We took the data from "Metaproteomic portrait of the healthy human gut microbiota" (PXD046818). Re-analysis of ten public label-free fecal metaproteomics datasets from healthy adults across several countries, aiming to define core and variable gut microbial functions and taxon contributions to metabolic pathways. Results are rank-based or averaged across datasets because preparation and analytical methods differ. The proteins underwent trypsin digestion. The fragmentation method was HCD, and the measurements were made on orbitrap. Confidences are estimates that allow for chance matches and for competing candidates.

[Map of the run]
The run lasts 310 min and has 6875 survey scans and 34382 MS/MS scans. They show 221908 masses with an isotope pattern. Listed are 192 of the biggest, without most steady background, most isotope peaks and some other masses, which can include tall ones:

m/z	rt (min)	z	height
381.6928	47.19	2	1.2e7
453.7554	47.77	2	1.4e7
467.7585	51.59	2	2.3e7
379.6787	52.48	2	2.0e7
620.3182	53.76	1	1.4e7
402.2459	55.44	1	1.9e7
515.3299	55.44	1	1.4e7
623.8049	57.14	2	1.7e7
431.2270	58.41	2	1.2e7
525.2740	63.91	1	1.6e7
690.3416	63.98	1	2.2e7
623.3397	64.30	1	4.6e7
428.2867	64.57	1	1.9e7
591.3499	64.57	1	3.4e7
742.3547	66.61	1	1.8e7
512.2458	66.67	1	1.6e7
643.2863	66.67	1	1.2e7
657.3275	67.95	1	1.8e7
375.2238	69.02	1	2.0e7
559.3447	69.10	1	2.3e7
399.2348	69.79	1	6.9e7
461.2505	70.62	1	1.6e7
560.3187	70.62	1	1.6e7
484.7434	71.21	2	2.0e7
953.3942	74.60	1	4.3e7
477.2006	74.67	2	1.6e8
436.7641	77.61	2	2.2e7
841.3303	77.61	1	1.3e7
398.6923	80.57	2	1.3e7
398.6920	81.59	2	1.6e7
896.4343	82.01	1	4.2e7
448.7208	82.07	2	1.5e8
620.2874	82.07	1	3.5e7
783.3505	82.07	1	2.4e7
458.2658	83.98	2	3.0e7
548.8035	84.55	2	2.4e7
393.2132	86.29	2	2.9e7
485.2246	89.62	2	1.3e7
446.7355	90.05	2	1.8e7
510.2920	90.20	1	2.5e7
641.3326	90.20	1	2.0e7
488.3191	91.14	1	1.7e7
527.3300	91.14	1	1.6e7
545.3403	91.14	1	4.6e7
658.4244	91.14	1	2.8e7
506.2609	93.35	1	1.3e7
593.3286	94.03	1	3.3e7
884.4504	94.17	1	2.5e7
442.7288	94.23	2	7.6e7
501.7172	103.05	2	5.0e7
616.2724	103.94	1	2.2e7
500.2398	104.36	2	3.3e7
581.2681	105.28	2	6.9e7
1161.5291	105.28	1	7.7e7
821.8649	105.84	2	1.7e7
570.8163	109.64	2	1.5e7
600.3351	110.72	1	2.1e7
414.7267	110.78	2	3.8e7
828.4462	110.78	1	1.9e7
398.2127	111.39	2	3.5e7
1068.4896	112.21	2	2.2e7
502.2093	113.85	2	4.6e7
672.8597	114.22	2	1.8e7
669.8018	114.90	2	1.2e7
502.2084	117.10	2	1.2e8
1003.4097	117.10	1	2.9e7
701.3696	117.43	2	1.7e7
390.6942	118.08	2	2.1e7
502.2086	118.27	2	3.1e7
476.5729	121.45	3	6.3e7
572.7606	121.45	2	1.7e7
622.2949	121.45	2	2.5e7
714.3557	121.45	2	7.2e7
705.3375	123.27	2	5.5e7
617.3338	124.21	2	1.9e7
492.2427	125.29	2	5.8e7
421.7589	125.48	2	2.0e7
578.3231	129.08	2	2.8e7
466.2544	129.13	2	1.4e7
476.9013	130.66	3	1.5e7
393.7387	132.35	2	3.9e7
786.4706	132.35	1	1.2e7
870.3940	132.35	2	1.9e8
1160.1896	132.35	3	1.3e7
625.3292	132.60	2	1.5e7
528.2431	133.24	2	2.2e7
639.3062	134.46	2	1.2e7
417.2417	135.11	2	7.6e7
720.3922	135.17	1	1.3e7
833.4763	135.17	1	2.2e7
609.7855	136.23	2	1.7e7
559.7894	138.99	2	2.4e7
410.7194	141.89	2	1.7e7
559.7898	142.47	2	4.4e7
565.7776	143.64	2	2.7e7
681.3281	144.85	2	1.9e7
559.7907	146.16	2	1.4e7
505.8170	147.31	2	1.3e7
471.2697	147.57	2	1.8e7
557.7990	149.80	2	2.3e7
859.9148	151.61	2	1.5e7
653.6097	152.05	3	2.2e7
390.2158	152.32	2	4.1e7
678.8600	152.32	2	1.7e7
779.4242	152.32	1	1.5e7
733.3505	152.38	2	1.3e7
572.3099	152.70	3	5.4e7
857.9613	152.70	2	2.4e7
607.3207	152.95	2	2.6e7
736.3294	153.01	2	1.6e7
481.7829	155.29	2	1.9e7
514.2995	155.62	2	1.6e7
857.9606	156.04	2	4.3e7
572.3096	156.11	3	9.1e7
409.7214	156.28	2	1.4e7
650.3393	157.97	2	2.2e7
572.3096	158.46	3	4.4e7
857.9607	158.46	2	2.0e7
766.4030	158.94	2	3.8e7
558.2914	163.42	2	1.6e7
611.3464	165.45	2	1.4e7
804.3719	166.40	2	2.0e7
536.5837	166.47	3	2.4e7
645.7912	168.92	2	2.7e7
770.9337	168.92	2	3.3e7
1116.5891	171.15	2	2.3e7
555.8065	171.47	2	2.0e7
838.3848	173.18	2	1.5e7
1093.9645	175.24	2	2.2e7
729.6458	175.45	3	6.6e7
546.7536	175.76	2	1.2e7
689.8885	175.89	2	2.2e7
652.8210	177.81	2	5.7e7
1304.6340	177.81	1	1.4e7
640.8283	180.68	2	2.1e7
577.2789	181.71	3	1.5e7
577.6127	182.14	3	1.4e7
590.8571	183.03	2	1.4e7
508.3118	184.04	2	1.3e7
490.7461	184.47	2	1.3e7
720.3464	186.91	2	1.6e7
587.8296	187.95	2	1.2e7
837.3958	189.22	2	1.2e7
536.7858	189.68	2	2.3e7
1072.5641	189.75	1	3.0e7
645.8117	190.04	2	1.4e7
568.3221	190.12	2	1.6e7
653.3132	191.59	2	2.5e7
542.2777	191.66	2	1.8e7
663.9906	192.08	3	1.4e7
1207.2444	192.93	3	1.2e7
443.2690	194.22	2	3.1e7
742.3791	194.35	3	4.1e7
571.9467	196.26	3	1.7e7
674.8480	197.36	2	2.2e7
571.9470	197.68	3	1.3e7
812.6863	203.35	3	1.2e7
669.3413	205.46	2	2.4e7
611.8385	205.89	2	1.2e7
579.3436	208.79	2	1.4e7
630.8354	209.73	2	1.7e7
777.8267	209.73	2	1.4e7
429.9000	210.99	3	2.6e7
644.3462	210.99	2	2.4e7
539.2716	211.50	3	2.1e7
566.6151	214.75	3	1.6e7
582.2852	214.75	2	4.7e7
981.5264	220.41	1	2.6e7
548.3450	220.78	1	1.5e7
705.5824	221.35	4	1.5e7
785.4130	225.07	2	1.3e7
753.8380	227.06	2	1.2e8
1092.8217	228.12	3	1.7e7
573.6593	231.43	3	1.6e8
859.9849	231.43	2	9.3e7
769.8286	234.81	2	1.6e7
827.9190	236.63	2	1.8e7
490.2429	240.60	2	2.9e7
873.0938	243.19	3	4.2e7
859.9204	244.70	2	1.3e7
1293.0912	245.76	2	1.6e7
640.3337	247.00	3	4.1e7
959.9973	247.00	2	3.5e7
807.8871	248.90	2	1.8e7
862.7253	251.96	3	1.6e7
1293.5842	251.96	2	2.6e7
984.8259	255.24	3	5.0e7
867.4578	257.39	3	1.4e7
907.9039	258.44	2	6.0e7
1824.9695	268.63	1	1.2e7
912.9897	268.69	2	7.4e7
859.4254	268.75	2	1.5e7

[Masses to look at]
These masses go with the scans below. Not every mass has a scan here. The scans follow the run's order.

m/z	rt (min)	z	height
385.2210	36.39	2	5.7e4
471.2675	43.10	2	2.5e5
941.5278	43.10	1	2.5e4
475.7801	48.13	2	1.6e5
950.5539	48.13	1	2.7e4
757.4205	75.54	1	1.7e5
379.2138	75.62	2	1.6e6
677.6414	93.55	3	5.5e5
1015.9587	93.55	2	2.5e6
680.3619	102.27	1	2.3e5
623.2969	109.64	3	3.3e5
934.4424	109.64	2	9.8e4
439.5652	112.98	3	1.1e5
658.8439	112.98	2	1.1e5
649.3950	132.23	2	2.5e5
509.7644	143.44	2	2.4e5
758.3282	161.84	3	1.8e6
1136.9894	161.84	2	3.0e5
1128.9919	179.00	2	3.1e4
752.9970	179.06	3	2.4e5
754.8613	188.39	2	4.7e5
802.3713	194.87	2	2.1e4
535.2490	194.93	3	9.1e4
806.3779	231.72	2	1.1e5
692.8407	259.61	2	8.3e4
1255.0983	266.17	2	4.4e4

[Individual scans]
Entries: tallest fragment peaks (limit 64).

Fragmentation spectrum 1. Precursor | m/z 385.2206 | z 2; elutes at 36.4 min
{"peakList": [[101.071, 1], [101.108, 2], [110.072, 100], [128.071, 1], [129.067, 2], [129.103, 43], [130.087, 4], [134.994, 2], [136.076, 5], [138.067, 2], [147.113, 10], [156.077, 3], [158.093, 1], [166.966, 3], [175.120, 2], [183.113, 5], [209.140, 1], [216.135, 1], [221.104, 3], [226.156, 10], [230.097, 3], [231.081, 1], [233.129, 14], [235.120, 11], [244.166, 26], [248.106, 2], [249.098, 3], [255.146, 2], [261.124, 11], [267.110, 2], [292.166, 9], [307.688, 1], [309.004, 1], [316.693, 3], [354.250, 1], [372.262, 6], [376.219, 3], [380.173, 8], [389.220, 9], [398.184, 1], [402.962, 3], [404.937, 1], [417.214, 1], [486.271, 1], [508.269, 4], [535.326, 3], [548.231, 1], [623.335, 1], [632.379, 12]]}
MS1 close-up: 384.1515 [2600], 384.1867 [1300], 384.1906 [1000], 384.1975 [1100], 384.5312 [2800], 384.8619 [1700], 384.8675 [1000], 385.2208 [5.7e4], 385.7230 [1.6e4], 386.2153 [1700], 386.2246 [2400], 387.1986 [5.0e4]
Interpretation: unassigned

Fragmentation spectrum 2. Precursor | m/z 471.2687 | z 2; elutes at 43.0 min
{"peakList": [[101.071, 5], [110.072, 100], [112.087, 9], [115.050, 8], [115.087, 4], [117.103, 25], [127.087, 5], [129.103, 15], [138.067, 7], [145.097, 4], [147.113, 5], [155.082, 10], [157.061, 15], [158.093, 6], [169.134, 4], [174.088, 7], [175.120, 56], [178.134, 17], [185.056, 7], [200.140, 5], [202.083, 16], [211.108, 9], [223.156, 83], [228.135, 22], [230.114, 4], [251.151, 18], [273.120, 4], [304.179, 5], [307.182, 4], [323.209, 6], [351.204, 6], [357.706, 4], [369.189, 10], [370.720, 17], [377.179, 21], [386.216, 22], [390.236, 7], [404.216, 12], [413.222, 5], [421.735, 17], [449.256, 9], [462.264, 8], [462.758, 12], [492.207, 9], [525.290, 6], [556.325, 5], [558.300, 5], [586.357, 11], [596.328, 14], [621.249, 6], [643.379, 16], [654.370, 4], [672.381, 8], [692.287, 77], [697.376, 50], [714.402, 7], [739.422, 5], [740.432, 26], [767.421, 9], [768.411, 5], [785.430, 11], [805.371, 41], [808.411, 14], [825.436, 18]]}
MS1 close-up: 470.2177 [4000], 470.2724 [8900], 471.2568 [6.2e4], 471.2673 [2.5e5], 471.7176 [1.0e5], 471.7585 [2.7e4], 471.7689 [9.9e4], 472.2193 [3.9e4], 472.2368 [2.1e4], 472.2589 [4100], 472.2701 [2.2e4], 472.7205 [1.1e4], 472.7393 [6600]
Interpretation: VQTARPNR
Assignment confidence: 99%
Not ruled out: none
Identified fragments:
* 175.120 = y1
* 386.216 = y3
* 307.182 = y5++
* 714.402 = y6
* 357.706 = y6++
* 421.735 = y7++
* 228.135 = b2
* 556.325 = b5
* 767.421 = b7
* 158.093 = y1-NH3
* 369.189 = y3-NH3
* 525.290 = y4-NH3
* 596.328 = y5-NH3
* 697.376 = y6-NH3
* 825.436 = y7-NH3
* 413.222 = y7-NH3++
* 211.108 = b2-NH3
* 200.140 = a2
* 739.422 = a7
* 462.264 = parent-H2O++
* 462.758 = parent-NH3++
* 101.071 = Imm-Q
* 112.087 = Imm-R-NH3
Likely interfering peptide: HIAEDSDR [z=2] - b2 251.151, y3 377.179, y4 492.207, y5 621.249, y6 692.287, y7 805.371

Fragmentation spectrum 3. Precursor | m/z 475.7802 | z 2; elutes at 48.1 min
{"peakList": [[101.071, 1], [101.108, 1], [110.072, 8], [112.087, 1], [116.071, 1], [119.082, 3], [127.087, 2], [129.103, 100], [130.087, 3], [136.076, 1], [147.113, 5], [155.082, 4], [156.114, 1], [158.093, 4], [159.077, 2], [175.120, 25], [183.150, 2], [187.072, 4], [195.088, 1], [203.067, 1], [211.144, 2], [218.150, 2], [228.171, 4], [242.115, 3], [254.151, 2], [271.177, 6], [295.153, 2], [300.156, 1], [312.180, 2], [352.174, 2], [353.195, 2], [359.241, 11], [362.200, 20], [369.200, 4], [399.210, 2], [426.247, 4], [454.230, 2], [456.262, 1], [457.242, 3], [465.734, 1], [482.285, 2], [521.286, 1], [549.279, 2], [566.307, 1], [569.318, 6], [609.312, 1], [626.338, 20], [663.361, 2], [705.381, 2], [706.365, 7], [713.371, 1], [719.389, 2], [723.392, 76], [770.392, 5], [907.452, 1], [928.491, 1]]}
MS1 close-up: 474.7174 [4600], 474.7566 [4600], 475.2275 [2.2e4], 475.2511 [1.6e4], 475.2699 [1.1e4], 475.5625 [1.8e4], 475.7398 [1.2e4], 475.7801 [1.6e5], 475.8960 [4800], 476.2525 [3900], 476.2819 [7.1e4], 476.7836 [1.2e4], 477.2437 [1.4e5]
Interpretation: VKPGSLGHR
Assignment confidence: 99%
Not ruled out: none
Identified fragments:
* 175.120 = y1
* 312.180 = y2
* 369.200 = y3
* 482.285 = y4
* 569.318 = y5
* 626.338 = y6
* 723.392 = y7
* 362.200 = y7++
* 426.247 = y8++
* 228.171 = b2
* 158.093 = y1-NH3
* 295.153 = y2-NH3
* 352.174 = y3-NH3
* 609.312 = y6-NH3
* 705.381 = y7-H2O
* 706.365 = y7-NH3
* 353.195 = y7-H2O++
* 211.144 = b2-NH3
* 127.087 = int(PG-CO)
* 155.082 = int(PG)
* 195.088 = int(GH)
* 242.115 = int(PGS)
* 549.279 = int(PGSLGH)
* 101.108 = Imm-K
* 110.072 = Imm-H
* 112.087 = Imm-R-NH3
Likely interfering peptide: TQDATHGNSLSHR [z=3] - y3 399.210, y6 713.371, y7 770.392, y8 907.452

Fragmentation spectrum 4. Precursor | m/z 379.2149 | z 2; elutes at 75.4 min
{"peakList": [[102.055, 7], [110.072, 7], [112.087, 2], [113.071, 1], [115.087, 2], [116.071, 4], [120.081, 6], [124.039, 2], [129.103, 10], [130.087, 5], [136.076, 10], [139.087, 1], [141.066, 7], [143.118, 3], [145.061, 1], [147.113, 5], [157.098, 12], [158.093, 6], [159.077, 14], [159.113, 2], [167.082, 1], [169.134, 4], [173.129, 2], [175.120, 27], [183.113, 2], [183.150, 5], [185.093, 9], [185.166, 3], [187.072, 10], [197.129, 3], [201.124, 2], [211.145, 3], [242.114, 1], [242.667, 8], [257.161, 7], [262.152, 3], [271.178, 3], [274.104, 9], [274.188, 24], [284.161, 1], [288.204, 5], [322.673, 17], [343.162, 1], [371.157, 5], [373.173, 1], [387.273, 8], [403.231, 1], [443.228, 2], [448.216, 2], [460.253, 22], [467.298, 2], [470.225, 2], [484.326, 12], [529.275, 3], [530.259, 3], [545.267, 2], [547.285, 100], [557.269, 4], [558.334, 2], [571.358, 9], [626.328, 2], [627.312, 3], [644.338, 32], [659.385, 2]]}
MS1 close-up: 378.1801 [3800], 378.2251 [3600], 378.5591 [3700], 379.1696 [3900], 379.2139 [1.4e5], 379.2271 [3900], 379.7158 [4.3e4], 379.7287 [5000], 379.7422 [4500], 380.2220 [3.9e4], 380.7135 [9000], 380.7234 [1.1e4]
Interpretation: LPSGEVR
Assignment confidence: 90%
Not ruled out: none
Identified fragments:
* 175.120 = y1
* 274.188 = y2
* 403.231 = y3
* 460.253 = y4
* 547.285 = y5
* 644.338 = y6
* 322.673 = y6++
* 211.145 = b2
* 158.093 = y1-NH3
* 257.161 = y2-NH3
* 443.228 = y4-NH3
* 529.275 = y5-H2O
* 530.259 = y5-NH3
* 626.328 = y6-H2O
* 627.312 = y6-NH3
* 183.150 = a2
* 145.061 = int(SG)
* 157.098 = int(PS-CO)
* 167.082 = int(PS-H2O)
* 185.093 = int(PS)
* 242.114 = int(PSG)
* 373.173 = int(SGEV)
* 102.055 = Imm-E
* 112.087 = Imm-R-NH3
Likely interfering peptide: GESPVIR [z=2] - b2 187.072, b3 274.104, y2 288.204, b4 371.157, y3 387.273, b5 470.225, y4 484.326, y5 571.358

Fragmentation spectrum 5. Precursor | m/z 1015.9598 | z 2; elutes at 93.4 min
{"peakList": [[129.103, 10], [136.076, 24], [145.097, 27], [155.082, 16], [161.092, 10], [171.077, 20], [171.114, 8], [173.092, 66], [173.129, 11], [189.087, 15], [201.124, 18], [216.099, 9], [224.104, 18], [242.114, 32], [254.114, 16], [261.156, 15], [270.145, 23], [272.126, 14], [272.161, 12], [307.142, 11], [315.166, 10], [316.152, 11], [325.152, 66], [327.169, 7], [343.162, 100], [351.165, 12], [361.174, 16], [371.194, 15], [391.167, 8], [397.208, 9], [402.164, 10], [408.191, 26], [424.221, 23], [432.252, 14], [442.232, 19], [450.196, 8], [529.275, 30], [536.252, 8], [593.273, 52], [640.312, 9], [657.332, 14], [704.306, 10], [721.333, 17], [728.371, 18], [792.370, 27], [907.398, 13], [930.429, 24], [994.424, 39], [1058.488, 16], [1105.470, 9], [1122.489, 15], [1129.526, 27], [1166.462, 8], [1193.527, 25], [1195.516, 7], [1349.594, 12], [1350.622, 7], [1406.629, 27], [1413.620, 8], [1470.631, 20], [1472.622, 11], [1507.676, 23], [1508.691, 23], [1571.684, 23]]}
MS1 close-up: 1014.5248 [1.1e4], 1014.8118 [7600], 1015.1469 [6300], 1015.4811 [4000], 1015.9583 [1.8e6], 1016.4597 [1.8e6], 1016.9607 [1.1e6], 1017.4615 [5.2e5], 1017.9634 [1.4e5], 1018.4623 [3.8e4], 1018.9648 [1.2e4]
Interpretation: ATSTVTGGYAQSDAQGQM(ox)NK
Assignment confidence: 99%
Not ruled out: none
Identified fragments:
* 261.156 = y2
* 408.191 = y3
* 536.252 = y4
* 593.273 = y5
* 721.333 = y6
* 792.370 = y7
* 907.398 = y8
* 994.424 = y9
* 1122.489 = y10
* 1193.527 = y11
* 1413.620 = y13
* 1470.631 = y14
* 1571.684 = y15
* 173.092 = b2
* 361.174 = b4
* 129.103 = y1-H2O
* 391.167 = y3-NH3
* 529.275 = y5-CH4SO
* 657.332 = y6-CH4SO
* 704.306 = y6-NH3
* 728.371 = y7-CH4SO
* 930.429 = y9-CH4SO
* 1058.488 = y10-CH4SO
* 1105.470 = y10-NH3
* 1129.526 = y11-CH4SO
* 1406.629 = y14-CH4SO
* 1507.676 = y15-CH4SO
* 155.082 = b2-H2O
* 242.114 = b3-H2O
* 343.162 = b4-H2O
* 442.232 = b5-H2O
* 145.097 = a2
* 161.092 = int(TS-CO)
* 171.077 = int(TS-H2O)
* 173.129 = int(TV-CO)
* 189.087 = int(TS)
* 201.124 = int(TV)
* 216.099 = int(QS)
* 315.166 = int(VTGG)
* 402.164 = int(AQSD)
* 136.076 = Imm-Y
* 1508.691 = y15-CH4SO isotope

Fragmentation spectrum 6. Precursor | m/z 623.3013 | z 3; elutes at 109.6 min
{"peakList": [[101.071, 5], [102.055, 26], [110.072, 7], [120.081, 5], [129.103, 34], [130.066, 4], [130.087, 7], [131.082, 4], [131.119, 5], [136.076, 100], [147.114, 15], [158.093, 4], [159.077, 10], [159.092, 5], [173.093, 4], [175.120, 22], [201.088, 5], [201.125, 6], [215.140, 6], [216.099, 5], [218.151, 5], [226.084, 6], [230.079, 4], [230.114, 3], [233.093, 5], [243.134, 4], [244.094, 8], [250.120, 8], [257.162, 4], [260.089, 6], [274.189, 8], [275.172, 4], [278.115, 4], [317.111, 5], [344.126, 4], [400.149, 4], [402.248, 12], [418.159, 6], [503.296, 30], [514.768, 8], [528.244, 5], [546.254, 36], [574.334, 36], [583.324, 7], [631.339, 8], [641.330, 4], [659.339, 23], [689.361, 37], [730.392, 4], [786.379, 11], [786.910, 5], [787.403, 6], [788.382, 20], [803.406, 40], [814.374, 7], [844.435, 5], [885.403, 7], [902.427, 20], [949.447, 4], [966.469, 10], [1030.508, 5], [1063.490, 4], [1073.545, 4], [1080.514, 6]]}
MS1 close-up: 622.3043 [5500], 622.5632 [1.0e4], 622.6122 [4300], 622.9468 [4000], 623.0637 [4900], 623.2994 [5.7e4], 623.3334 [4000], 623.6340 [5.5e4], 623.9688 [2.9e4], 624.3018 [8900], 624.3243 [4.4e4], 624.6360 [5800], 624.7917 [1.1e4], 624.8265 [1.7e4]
Interpretation: KTGSGDIENYNDATQVR
Assignment confidence: 99%
Not ruled out: none
Identified fragments:
* 175.120 = y1
* 274.189 = y2
* 402.248 = y3
* 503.296 = y4
* 574.334 = y5
* 689.361 = y6
* 803.406 = y7
* 966.469 = y8
* 1080.514 = y9
* 546.254 = b6
* 659.339 = b7
* 788.382 = b8
* 902.427 = b9
* 158.093 = y1-NH3
* 257.162 = y2-NH3
* 786.379 = y7-NH3
* 949.447 = y8-NH3
* 1063.490 = y9-NH3
* 528.244 = b6-H2O
* 641.330 = b7-H2O
* 885.403 = b9-NH3
* 131.082 = int(TG-CO)
* 159.077 = int(TG)
* 173.093 = int(AT)
* 215.140 = int(IE-CO)
* 216.099 = int(EN-CO)
* 226.084 = int(EN-H2O)
* 230.079 = int(ND)
* 230.114 = int(TQ)
* 243.134 = int(IE)
* 244.094 = int(EN)
* 250.120 = int(NY-CO)
* 260.089 = int(SGD)
* 278.115 = int(NY)
* 317.111 = int(GSGD)
* 101.071 = Imm-Q
* 102.055 = Imm-E
* 136.076 = Imm-Y

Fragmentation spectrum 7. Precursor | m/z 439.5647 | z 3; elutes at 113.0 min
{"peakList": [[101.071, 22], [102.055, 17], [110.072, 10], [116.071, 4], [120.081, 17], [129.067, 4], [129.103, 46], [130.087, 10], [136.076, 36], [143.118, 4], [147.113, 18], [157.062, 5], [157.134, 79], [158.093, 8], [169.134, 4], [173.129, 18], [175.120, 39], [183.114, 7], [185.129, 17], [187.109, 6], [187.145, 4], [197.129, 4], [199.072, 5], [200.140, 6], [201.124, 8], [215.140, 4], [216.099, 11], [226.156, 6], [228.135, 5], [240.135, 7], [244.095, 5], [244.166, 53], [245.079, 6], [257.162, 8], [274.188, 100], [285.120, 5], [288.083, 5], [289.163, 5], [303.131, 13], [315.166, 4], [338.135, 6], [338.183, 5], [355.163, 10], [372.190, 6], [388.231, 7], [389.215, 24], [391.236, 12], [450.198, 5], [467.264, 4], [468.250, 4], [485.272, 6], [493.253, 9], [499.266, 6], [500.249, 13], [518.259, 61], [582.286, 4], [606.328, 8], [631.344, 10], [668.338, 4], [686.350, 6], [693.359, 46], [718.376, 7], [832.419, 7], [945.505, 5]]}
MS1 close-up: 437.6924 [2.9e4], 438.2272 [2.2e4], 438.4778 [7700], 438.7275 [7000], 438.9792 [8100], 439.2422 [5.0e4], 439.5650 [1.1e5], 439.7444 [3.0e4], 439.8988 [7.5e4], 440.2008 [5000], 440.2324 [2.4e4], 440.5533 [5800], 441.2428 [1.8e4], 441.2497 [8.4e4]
Interpretation: NEKLNSLEDVR
Assignment confidence: 99%
Not ruled out: none
Identified fragments:
* 175.120 = y1
* 274.188 = y2
* 389.215 = y3
* 518.259 = y4
* 631.344 = y5
* 718.376 = y6
* 832.419 = y7
* 945.505 = y8
* 244.095 = b2
* 372.190 = b3
* 485.272 = b4
* 686.350 = b6
* 158.093 = y1-NH3
* 257.162 = y2-NH3
* 500.249 = y4-H2O
* 355.163 = b3-NH3
* 467.264 = b4-H2O
* 468.250 = b4-NH3
* 582.286 = b5-NH3
* 668.338 = b6-H2O
* 216.099 = a2
* 315.166 = int(LNS)
* 102.055 = Imm-E

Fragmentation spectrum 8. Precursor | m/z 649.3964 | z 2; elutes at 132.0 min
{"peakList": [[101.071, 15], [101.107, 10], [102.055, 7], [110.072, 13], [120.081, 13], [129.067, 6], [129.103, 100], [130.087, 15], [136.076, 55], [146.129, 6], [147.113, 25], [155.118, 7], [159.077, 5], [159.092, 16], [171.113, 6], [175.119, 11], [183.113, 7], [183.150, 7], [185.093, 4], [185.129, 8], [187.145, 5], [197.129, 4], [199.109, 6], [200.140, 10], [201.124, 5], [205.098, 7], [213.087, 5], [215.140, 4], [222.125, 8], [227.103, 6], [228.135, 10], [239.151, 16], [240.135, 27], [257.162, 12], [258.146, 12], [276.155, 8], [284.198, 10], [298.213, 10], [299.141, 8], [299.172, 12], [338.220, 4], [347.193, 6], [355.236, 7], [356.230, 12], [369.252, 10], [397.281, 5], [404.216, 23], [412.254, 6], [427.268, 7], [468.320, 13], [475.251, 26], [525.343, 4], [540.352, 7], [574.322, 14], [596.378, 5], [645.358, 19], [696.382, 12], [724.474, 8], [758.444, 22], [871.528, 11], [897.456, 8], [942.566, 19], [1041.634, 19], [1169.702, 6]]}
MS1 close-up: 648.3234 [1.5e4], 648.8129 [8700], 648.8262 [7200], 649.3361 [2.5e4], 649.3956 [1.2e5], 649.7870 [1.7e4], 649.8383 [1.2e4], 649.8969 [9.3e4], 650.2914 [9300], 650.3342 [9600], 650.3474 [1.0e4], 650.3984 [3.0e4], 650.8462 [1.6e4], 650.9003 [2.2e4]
Interpretation: KQVAILAVAGAEK
Assignment confidence: 99%
Not ruled out: none
Identified fragments:
* 147.113 = y1
* 276.155 = y2
* 347.193 = y3
* 404.216 = y4
* 475.251 = y5
* 574.322 = y6
* 645.358 = y7
* 758.444 = y8
* 871.528 = y9
* 942.566 = y10
* 1041.634 = y11
* 1169.702 = y12
* 257.162 = b2
* 356.230 = b3
* 427.268 = b4
* 540.352 = b5
* 724.474 = b7
* 129.103 = y1-H2O
* 130.087 = y1-NH3
* 258.146 = y2-H2O
* 239.151 = b2-H2O
* 240.135 = b2-NH3
* 338.220 = b3-H2O
* 101.107 = a1
* 129.067 = int(AG)
* 171.113 = int(VA)
* 185.129 = int(AI)
* 200.140 = int(QV-CO)
* 228.135 = int(QV)
* 284.198 = int(VAI)
* 298.213 = int(AIL)
* 299.172 = int(QVA)
* 355.236 = int(LAVA)
* 369.252 = int(AILA)
* 397.281 = int(VAIL)
* 412.254 = int(QVAI)
* 101.071 = Imm-Q
* 102.055 = Imm-E

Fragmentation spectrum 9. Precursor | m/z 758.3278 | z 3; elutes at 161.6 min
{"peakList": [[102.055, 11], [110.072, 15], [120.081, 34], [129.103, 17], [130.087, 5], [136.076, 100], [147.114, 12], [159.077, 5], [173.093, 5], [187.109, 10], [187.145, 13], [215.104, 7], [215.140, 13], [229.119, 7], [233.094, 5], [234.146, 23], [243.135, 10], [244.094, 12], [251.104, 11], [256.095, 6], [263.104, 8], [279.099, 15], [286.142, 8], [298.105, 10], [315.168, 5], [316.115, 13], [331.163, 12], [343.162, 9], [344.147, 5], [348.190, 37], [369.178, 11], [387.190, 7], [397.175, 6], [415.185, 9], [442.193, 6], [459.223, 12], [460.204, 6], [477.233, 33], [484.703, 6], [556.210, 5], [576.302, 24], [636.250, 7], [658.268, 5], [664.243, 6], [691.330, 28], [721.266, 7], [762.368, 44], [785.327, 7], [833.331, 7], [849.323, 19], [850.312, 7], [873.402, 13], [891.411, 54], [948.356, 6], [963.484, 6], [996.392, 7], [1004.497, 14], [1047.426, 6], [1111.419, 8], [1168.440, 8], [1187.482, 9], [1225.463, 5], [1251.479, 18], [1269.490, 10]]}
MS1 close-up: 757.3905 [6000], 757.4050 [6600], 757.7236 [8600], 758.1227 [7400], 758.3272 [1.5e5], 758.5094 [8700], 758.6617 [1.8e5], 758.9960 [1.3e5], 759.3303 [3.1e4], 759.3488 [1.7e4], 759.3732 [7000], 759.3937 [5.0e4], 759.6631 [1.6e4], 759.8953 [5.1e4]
Interpretation: YDTM(ox)HGQFDGTIEADVENSK
Assignment confidence: 99%
Not ruled out: none
Identified fragments:
* 147.114 = y1
* 234.146 = y2
* 348.190 = y3
* 477.233 = y4
* 576.302 = y5
* 691.330 = y6
* 762.368 = y7
* 891.411 = y8
* 1004.497 = y9
* 279.099 = b2
* 664.243 = b5
* 721.266 = b6
* 849.323 = b7
* 996.392 = b8
* 1111.419 = b9
* 556.210 = b9++
* 1168.440 = b10
* 1269.490 = b11
* 129.103 = y1-H2O
* 130.087 = y1-NH3
* 331.163 = y3-NH3
* 459.223 = y4-H2O
* 460.204 = y4-NH3
* 873.402 = y8-H2O
* 785.327 = b7-CH4SO
* 1047.426 = b9-CH4SO
* 1251.479 = b11-H2O
* 251.104 = a2
* 636.250 = a5
* 159.077 = int(GT)
* 187.109 = int(DV-CO)
* 187.145 = int(TI-CO)
* 215.104 = int(DV)
* 215.140 = int(TI)
* 229.119 = int(VE)
* 243.135 = int(IE)
* 244.094 = int(EN)
* 263.104 = int(FD)
* 286.142 = int(ADV)
* 298.105 = int(EAD-H2O)
* 316.115 = int(EAD)
* 343.162 = int(VEN)
* 344.147 = int(DVE)
* 387.190 = int(DGTI)
* 415.185 = int(EADV)
* 102.055 = Imm-E
* 110.072 = Imm-H
* 120.081 = Imm-F
* 136.076 = Imm-Y

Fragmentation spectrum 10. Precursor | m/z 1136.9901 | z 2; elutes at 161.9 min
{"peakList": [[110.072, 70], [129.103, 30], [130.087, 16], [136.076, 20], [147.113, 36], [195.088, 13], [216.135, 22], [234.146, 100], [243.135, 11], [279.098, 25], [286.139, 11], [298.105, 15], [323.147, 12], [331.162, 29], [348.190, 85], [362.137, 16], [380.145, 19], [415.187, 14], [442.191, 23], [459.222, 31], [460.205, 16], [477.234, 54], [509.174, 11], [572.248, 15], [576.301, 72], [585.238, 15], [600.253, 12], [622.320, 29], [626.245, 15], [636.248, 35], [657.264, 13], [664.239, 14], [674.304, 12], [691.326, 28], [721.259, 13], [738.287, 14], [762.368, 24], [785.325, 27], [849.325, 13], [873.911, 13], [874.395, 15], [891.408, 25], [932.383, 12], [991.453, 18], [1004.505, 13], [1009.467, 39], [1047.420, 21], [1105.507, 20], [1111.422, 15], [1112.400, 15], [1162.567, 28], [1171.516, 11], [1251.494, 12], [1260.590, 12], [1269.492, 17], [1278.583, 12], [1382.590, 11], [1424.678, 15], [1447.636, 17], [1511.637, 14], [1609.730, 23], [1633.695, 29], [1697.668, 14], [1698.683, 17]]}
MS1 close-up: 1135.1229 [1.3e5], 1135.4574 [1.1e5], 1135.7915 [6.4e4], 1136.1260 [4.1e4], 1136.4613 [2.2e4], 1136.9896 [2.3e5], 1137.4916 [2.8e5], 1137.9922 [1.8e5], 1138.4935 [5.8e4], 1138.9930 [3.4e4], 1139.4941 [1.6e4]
The same neutral mass as scan 9, in a different charge state and at about the same time. Shared peaks include scan 9's y2, y3, y4, y5, y6, y7, y8 and y9.
Interpretation: YDTM(ox)HGQFDGTIEADVENSK
Assignment confidence: 99%
Not ruled out: none
Identified fragments:
* 147.113 = y1
* 234.146 = y2
* 348.190 = y3
* 477.234 = y4
* 576.301 = y5
* 691.326 = y6
* 762.368 = y7
* 891.408 = y8
* 1004.505 = y9
* 1162.567 = y11
* 1424.678 = y13
* 1609.730 = y15
* 873.911 = y16++
* 279.098 = b2
* 380.145 = b3
* 664.239 = b5
* 721.259 = b6
* 849.325 = b7
* 1111.422 = b9
* 1269.492 = b11
* 1382.590 = b12
* 1511.637 = b13
* 1697.668 = b15
* 129.103 = y1-H2O
* 130.087 = y1-NH3
* 216.135 = y2-H2O
* 331.162 = y3-NH3
* 459.222 = y4-H2O
* 460.205 = y4-NH3
* 674.304 = y6-NH3
* 874.395 = y8-NH3
* 1260.590 = y12-NH3
* 362.137 = b3-H2O
* 509.174 = b4-H2O
* 657.264 = b6-CH4SO
* 785.325 = b7-CH4SO
* 1047.420 = b9-CH4SO
* 1251.494 = b11-H2O
* 626.245 = b11-H2O++
* 1633.695 = b15-CH4SO
* 636.248 = a5
* 195.088 = int(HG)
* 243.135 = int(IE)
* 286.139 = int(ADV)
* 323.147 = int(HGQ)
* 415.187 = int(EADV)
* 110.072 = Imm-H
* 136.076 = Imm-Y
* 1698.683 = b15 isotope

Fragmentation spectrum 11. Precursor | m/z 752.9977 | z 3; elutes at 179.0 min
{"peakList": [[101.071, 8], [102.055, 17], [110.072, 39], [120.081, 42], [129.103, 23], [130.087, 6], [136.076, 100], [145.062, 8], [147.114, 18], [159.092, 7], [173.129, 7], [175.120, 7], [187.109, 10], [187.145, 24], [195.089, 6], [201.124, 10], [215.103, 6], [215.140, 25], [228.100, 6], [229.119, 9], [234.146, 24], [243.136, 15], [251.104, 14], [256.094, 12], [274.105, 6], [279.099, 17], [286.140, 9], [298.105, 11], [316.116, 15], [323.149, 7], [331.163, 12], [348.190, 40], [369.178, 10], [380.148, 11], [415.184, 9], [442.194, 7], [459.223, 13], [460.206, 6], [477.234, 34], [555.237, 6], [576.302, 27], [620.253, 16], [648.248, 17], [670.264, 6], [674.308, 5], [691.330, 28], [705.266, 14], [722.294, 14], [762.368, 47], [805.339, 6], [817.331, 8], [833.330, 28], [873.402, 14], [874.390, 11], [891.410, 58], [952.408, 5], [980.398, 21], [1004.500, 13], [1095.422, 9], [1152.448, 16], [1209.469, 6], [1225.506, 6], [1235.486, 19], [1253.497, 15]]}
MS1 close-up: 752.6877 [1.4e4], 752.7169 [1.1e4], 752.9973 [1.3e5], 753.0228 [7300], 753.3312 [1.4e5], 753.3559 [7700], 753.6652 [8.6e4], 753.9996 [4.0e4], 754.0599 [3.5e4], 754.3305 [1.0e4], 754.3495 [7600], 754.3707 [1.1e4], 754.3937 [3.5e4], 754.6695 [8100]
Compared with scan 9, the neutral mass is about 15.99 Da lighter. Recurring here: scan 9's y2, y3, y4, y5, y6, y7, y8 and y9. Moved by the same mass: scan 9's b5 to 648.248, b6 to 705.266, b7 to 833.330, b8 to 980.398, b9 to 1095.422.
Interpretation: YDTMHGQFDGTIEADVENSK
Assignment confidence: 99%
Not ruled out: none
Identified fragments:
* 147.114 = y1
* 234.146 = y2
* 348.190 = y3
* 477.234 = y4
* 576.302 = y5
* 691.330 = y6
* 762.368 = y7
* 891.410 = y8
* 1004.500 = y9
* 279.099 = b2
* 380.148 = b3
* 648.248 = b5
* 705.266 = b6
* 833.330 = b7
* 980.398 = b8
* 1095.422 = b9
* 1152.448 = b10
* 1253.497 = b11
* 129.103 = y1-H2O
* 130.087 = y1-NH3
* 331.163 = y3-NH3
* 459.223 = y4-H2O
* 460.206 = y4-NH3
* 674.308 = y6-NH3
* 873.402 = y8-H2O
* 874.390 = y8-NH3
* 1235.486 = b11-H2O
* 251.104 = a2
* 620.253 = a5
* 805.339 = a7
* 952.408 = a8
* 1225.506 = a11
* 187.109 = int(DV-CO)
* 187.145 = int(TI-CO)
* 195.089 = int(HG)
* 201.124 = int(VE-CO)
* 215.103 = int(DV)
* 215.140 = int(TI)
* 229.119 = int(VE)
* 243.136 = int(IE)
* 256.094 = int(DGT-H2O)
* 274.105 = int(DGT)
* 286.140 = int(ADV)
* 298.105 = int(EAD-H2O)
* 316.116 = int(EAD)
* 323.149 = int(HGQ)
* 415.184 = int(EADV)
* 101.071 = Imm-Q
* 102.055 = Imm-E
* 110.072 = Imm-H
* 120.081 = Imm-F
* 136.076 = Imm-Y

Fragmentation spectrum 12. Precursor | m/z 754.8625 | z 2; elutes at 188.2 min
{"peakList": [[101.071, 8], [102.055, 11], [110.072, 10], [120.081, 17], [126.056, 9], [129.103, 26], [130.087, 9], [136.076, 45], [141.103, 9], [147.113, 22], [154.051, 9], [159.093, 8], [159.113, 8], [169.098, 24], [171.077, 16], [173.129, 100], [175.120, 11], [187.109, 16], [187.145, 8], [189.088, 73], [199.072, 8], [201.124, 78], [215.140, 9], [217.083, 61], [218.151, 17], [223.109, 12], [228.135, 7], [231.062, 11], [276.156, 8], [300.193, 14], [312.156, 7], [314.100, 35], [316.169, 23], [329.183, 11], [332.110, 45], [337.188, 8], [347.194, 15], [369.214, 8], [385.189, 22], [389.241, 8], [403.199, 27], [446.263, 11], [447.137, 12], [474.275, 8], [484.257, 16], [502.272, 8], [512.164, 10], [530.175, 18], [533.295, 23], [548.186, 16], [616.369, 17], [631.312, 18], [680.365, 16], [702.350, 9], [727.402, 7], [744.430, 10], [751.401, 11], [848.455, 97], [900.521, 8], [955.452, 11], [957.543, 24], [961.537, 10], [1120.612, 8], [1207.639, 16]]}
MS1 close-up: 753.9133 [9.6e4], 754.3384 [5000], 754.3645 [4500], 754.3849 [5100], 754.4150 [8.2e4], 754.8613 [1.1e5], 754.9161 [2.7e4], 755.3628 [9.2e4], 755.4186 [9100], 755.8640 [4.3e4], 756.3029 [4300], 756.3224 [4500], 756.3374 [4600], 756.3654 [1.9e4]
Interpretation: SEDDTLPAFSVEAK
Assignment confidence: 99%
Not ruled out: none
Identified fragments:
* 147.113 = y1
* 218.151 = y2
* 347.194 = y3
* 446.263 = y4
* 533.295 = y5
* 680.365 = y6
* 751.401 = y7
* 848.455 = y8
* 961.537 = y9
* 217.083 = b2
* 332.110 = b3
* 447.137 = b4
* 548.186 = b5
* 129.103 = y1-H2O
* 130.087 = y1-NH3
* 201.124 = y2-NH3
* 329.183 = y3-H2O
* 199.072 = b2-H2O
* 314.100 = b3-H2O
* 530.175 = b5-H2O
* 189.088 = a2
* 141.103 = int(PA-CO)
* 159.113 = int(SV-CO)
* 169.098 = int(PA)
* 187.109 = int(SV)
* 187.145 = int(TL-CO)
* 215.140 = int(TL)
* 231.062 = int(DD)
* 316.169 = int(PAF)
* 403.199 = int(PAFS)
* 502.272 = int(PAFSV)
* 631.312 = int(PAFSVE)
* 102.055 = Imm-E
* 120.081 = Imm-F

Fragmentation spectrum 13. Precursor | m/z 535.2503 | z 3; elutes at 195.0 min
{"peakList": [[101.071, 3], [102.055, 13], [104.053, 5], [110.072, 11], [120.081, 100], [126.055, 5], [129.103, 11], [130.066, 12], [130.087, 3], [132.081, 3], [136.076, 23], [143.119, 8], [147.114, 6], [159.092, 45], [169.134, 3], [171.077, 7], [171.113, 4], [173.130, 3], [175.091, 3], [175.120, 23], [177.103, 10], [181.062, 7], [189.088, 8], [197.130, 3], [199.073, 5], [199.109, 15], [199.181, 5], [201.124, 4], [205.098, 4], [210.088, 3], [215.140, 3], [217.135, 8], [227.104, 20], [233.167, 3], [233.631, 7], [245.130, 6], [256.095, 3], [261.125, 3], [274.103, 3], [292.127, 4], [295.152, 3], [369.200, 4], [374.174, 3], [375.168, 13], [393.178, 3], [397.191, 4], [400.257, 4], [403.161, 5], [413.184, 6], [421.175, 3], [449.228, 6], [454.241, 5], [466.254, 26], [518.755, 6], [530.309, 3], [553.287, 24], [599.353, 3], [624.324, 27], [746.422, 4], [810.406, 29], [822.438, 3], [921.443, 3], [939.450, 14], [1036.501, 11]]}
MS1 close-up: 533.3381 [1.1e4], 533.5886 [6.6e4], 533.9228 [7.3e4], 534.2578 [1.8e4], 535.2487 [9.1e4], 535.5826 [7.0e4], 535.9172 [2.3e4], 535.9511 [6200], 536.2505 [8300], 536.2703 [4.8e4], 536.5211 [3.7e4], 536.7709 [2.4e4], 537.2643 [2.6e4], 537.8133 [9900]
Interpretation: ESGFFPEWASPGHR
Assignment confidence: 99%
Not ruled out: none
Identified fragments:
* 175.120 = y1
* 369.200 = y3
* 466.254 = y4
* 233.631 = y4++
* 553.287 = y5
* 624.324 = y6
* 810.406 = y7
* 939.450 = y8
* 1036.501 = y9
* 518.755 = y9++
* 274.103 = b3
* 421.175 = b4
* 295.152 = y2-NH3
* 449.228 = y4-NH3
* 397.191 = y7-NH3++
* 921.443 = y8-H2O
* 199.073 = b2-H2O
* 256.095 = b3-H2O
* 403.161 = b4-H2O
* 102.055 = a1
* 189.088 = a2
* 393.178 = a4
* 177.103 = int(GF-CO)
* 199.109 = int(PE-CO)
* 205.098 = int(GF)
* 217.135 = int(FP-CO)
* 227.104 = int(PE)
* 245.130 = int(FP)
* 374.174 = int(FPE)
* 413.184 = int(PEW)
* 110.072 = Imm-H
* 120.081 = Imm-F
* 159.092 = Imm-W

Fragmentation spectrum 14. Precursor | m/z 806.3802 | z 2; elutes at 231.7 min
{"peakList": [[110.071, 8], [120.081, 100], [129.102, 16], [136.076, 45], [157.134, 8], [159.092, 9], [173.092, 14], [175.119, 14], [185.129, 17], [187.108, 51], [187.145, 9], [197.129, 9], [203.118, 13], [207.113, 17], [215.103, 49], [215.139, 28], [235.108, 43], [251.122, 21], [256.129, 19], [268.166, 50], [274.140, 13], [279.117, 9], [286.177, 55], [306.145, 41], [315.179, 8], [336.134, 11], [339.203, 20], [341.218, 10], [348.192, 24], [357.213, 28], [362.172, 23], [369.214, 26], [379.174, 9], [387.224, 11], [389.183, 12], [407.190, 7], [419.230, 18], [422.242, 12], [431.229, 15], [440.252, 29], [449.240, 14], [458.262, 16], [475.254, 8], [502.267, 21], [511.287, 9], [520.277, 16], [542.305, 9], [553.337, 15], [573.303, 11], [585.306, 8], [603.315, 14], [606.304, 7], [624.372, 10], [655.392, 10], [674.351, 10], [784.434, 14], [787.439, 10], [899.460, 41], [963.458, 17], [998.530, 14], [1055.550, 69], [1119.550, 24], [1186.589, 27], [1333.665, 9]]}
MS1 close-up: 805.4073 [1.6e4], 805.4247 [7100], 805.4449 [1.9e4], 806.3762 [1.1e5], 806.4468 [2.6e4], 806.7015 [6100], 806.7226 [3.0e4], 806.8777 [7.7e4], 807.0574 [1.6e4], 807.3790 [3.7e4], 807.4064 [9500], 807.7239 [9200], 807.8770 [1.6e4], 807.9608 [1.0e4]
Interpretation: DVFMGVDELQVGM(ox)R
Assignment confidence: 99%
Not ruled out: none
Identified fragments:
* 175.119 = y1
* 379.174 = y3
* 606.304 = y5
* 963.458 = y8
* 1119.550 = y10
* 215.103 = b2
* 362.172 = b3
* 315.179 = y3-CH4SO
* 542.305 = y5-CH4SO
* 655.392 = y6-CH4SO
* 784.434 = y7-CH4SO
* 899.460 = y8-CH4SO
* 998.530 = y9-CH4SO
* 1055.550 = y10-CH4SO
* 1186.589 = y11-CH4SO
* 1333.665 = y12-CH4SO
* 187.108 = a2
* 341.218 = int(LQV)
* 120.081 = Imm-F

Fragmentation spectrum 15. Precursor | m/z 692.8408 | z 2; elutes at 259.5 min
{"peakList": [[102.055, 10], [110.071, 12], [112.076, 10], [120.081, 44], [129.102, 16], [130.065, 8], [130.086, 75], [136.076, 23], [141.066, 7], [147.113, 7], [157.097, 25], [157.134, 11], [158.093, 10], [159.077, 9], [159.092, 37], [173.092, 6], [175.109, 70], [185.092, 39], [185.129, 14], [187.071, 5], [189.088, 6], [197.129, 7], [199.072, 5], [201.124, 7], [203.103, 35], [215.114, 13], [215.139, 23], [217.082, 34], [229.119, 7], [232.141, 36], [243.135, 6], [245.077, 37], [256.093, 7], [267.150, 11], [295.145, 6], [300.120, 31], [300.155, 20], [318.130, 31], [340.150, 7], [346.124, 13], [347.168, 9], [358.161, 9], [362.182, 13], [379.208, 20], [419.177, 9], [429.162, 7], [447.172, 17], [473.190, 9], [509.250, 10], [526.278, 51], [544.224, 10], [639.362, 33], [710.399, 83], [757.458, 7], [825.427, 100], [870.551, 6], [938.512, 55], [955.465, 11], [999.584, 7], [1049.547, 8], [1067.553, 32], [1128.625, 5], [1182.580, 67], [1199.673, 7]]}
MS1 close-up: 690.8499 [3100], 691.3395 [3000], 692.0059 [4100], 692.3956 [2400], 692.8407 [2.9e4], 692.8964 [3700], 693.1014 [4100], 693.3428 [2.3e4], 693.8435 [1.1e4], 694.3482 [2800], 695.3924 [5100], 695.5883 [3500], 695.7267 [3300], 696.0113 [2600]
Interpretation: TTDELDAIFFGR
Assignment confidence: 99%
Not ruled out: none
Identified fragments:
* 232.141 = y2
* 379.208 = y3
* 526.278 = y4
* 639.362 = y5
* 710.399 = y6
* 825.427 = y7
* 938.512 = y8
* 1067.553 = y9
* 1182.580 = y10
* 203.103 = b2
* 318.130 = b3
* 447.172 = b4
* 158.093 = y1-NH3
* 215.114 = y2-NH3
* 362.182 = y3-NH3
* 509.250 = y4-NH3
* 1049.547 = y9-H2O
* 185.092 = b2-H2O
* 300.120 = b3-H2O
* 429.162 = b4-H2O
* 175.109 = a2
* 419.177 = a4
* 157.134 = int(AI-CO)
* 159.077 = int(DA-CO)
* 185.129 = int(AI)
* 187.071 = int(DA)
* 189.088 = int(TD-CO)
* 199.072 = int(TD-H2O)
* 201.124 = int(LD-CO)
* 215.139 = int(EL-CO)
* 217.082 = int(TD)
* 229.119 = int(LD)
* 243.135 = int(EL)
* 245.077 = int(DE)
* 267.150 = int(FF-CO)
* 295.145 = int(FF)
* 300.155 = int(LDA)
* 340.150 = int(DEL-H2O)
* 346.124 = int(TDE)
* 358.161 = int(DEL)
* 473.190 = int(DELD)
* 102.055 = Imm-E
* 120.081 = Imm-F

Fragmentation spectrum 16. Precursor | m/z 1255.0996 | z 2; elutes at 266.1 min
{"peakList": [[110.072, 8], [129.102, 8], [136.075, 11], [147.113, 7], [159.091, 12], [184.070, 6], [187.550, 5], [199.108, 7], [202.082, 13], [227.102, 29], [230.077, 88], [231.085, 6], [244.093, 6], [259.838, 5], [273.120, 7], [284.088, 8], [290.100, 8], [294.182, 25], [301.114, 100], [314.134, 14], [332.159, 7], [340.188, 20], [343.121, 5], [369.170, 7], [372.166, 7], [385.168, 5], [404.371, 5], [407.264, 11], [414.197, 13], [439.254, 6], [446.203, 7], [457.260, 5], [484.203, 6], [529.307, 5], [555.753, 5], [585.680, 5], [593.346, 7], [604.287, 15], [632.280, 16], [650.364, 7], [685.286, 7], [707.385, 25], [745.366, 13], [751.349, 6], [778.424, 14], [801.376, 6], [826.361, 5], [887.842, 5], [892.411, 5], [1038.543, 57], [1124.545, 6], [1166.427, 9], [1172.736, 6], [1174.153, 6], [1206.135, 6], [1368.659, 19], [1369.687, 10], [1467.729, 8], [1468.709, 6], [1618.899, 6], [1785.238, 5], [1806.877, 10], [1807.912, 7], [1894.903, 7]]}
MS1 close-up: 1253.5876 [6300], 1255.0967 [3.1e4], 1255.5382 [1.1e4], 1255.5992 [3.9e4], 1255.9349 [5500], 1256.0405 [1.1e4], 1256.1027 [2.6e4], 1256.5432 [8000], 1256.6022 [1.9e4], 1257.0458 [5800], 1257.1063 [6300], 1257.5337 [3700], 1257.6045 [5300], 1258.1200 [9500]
Interpretation: NDALSDSPELVNSEPYAGGWIFK
Assignment confidence: 99%
Not ruled out: none
Identified fragments:
* 147.113 = y1
* 294.182 = y2
* 407.264 = y3
* 593.346 = y4
* 650.364 = y5
* 707.385 = y6
* 778.424 = y7
* 1038.543 = y9
* 1368.659 = y12
* 1467.729 = y13
* 230.077 = b2
* 301.114 = b3
* 414.197 = b4
* 129.102 = y1-H2O
* 284.088 = b3-NH3
* 484.203 = b5-NH3
* 685.286 = b7-H2O
* 202.082 = a2
* 273.120 = a3
* 199.108 = int(PE-CO)
* 227.102 = int(PE)
* 290.100 = int(SDS)
* 314.134 = int(SPE)
* 332.159 = int(PYA)
* 340.188 = int(PEL)
* 372.166 = int(AGGW)
* 439.254 = int(PELV)
* 446.203 = int(PYAGG)
* 632.280 = int(PYAGGW)
* 136.075 = Imm-Y
* 159.091 = Imm-W

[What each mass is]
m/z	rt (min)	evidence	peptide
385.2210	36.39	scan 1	no label
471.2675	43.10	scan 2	VQTARPNR
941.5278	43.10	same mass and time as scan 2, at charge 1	VQTARPNR
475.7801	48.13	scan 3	VKPGSLGHR
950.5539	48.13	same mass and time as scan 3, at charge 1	VKPGSLGHR
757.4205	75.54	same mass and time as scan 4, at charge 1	LPSGEVR
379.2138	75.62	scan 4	LPSGEVR
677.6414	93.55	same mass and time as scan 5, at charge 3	ATSTVTGGYAQSDAQGQM(ox)NK
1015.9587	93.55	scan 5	ATSTVTGGYAQSDAQGQM(ox)NK
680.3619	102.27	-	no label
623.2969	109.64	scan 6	KTGSGDIENYNDATQVR
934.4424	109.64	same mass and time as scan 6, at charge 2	KTGSGDIENYNDATQVR
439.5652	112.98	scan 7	NEKLNSLEDVR
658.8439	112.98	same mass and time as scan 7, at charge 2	NEKLNSLEDVR
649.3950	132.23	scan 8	KQVAILAVAGAEK
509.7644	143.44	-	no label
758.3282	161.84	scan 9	YDTM(ox)HGQFDGTIEADVENSK
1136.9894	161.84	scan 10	YDTM(ox)HGQFDGTIEADVENSK
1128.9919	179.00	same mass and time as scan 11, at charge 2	YDTMHGQFDGTIEADVENSK
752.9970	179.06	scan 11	YDTMHGQFDGTIEADVENSK
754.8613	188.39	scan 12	SEDDTLPAFSVEAK
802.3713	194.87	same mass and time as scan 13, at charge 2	ESGFFPEWASPGHR
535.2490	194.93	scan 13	ESGFFPEWASPGHR
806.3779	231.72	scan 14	DVFMGVDELQVGM(ox)R
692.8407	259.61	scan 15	TTDELDAIFFGR
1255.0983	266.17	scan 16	NDALSDSPELVNSEPYAGGWIFK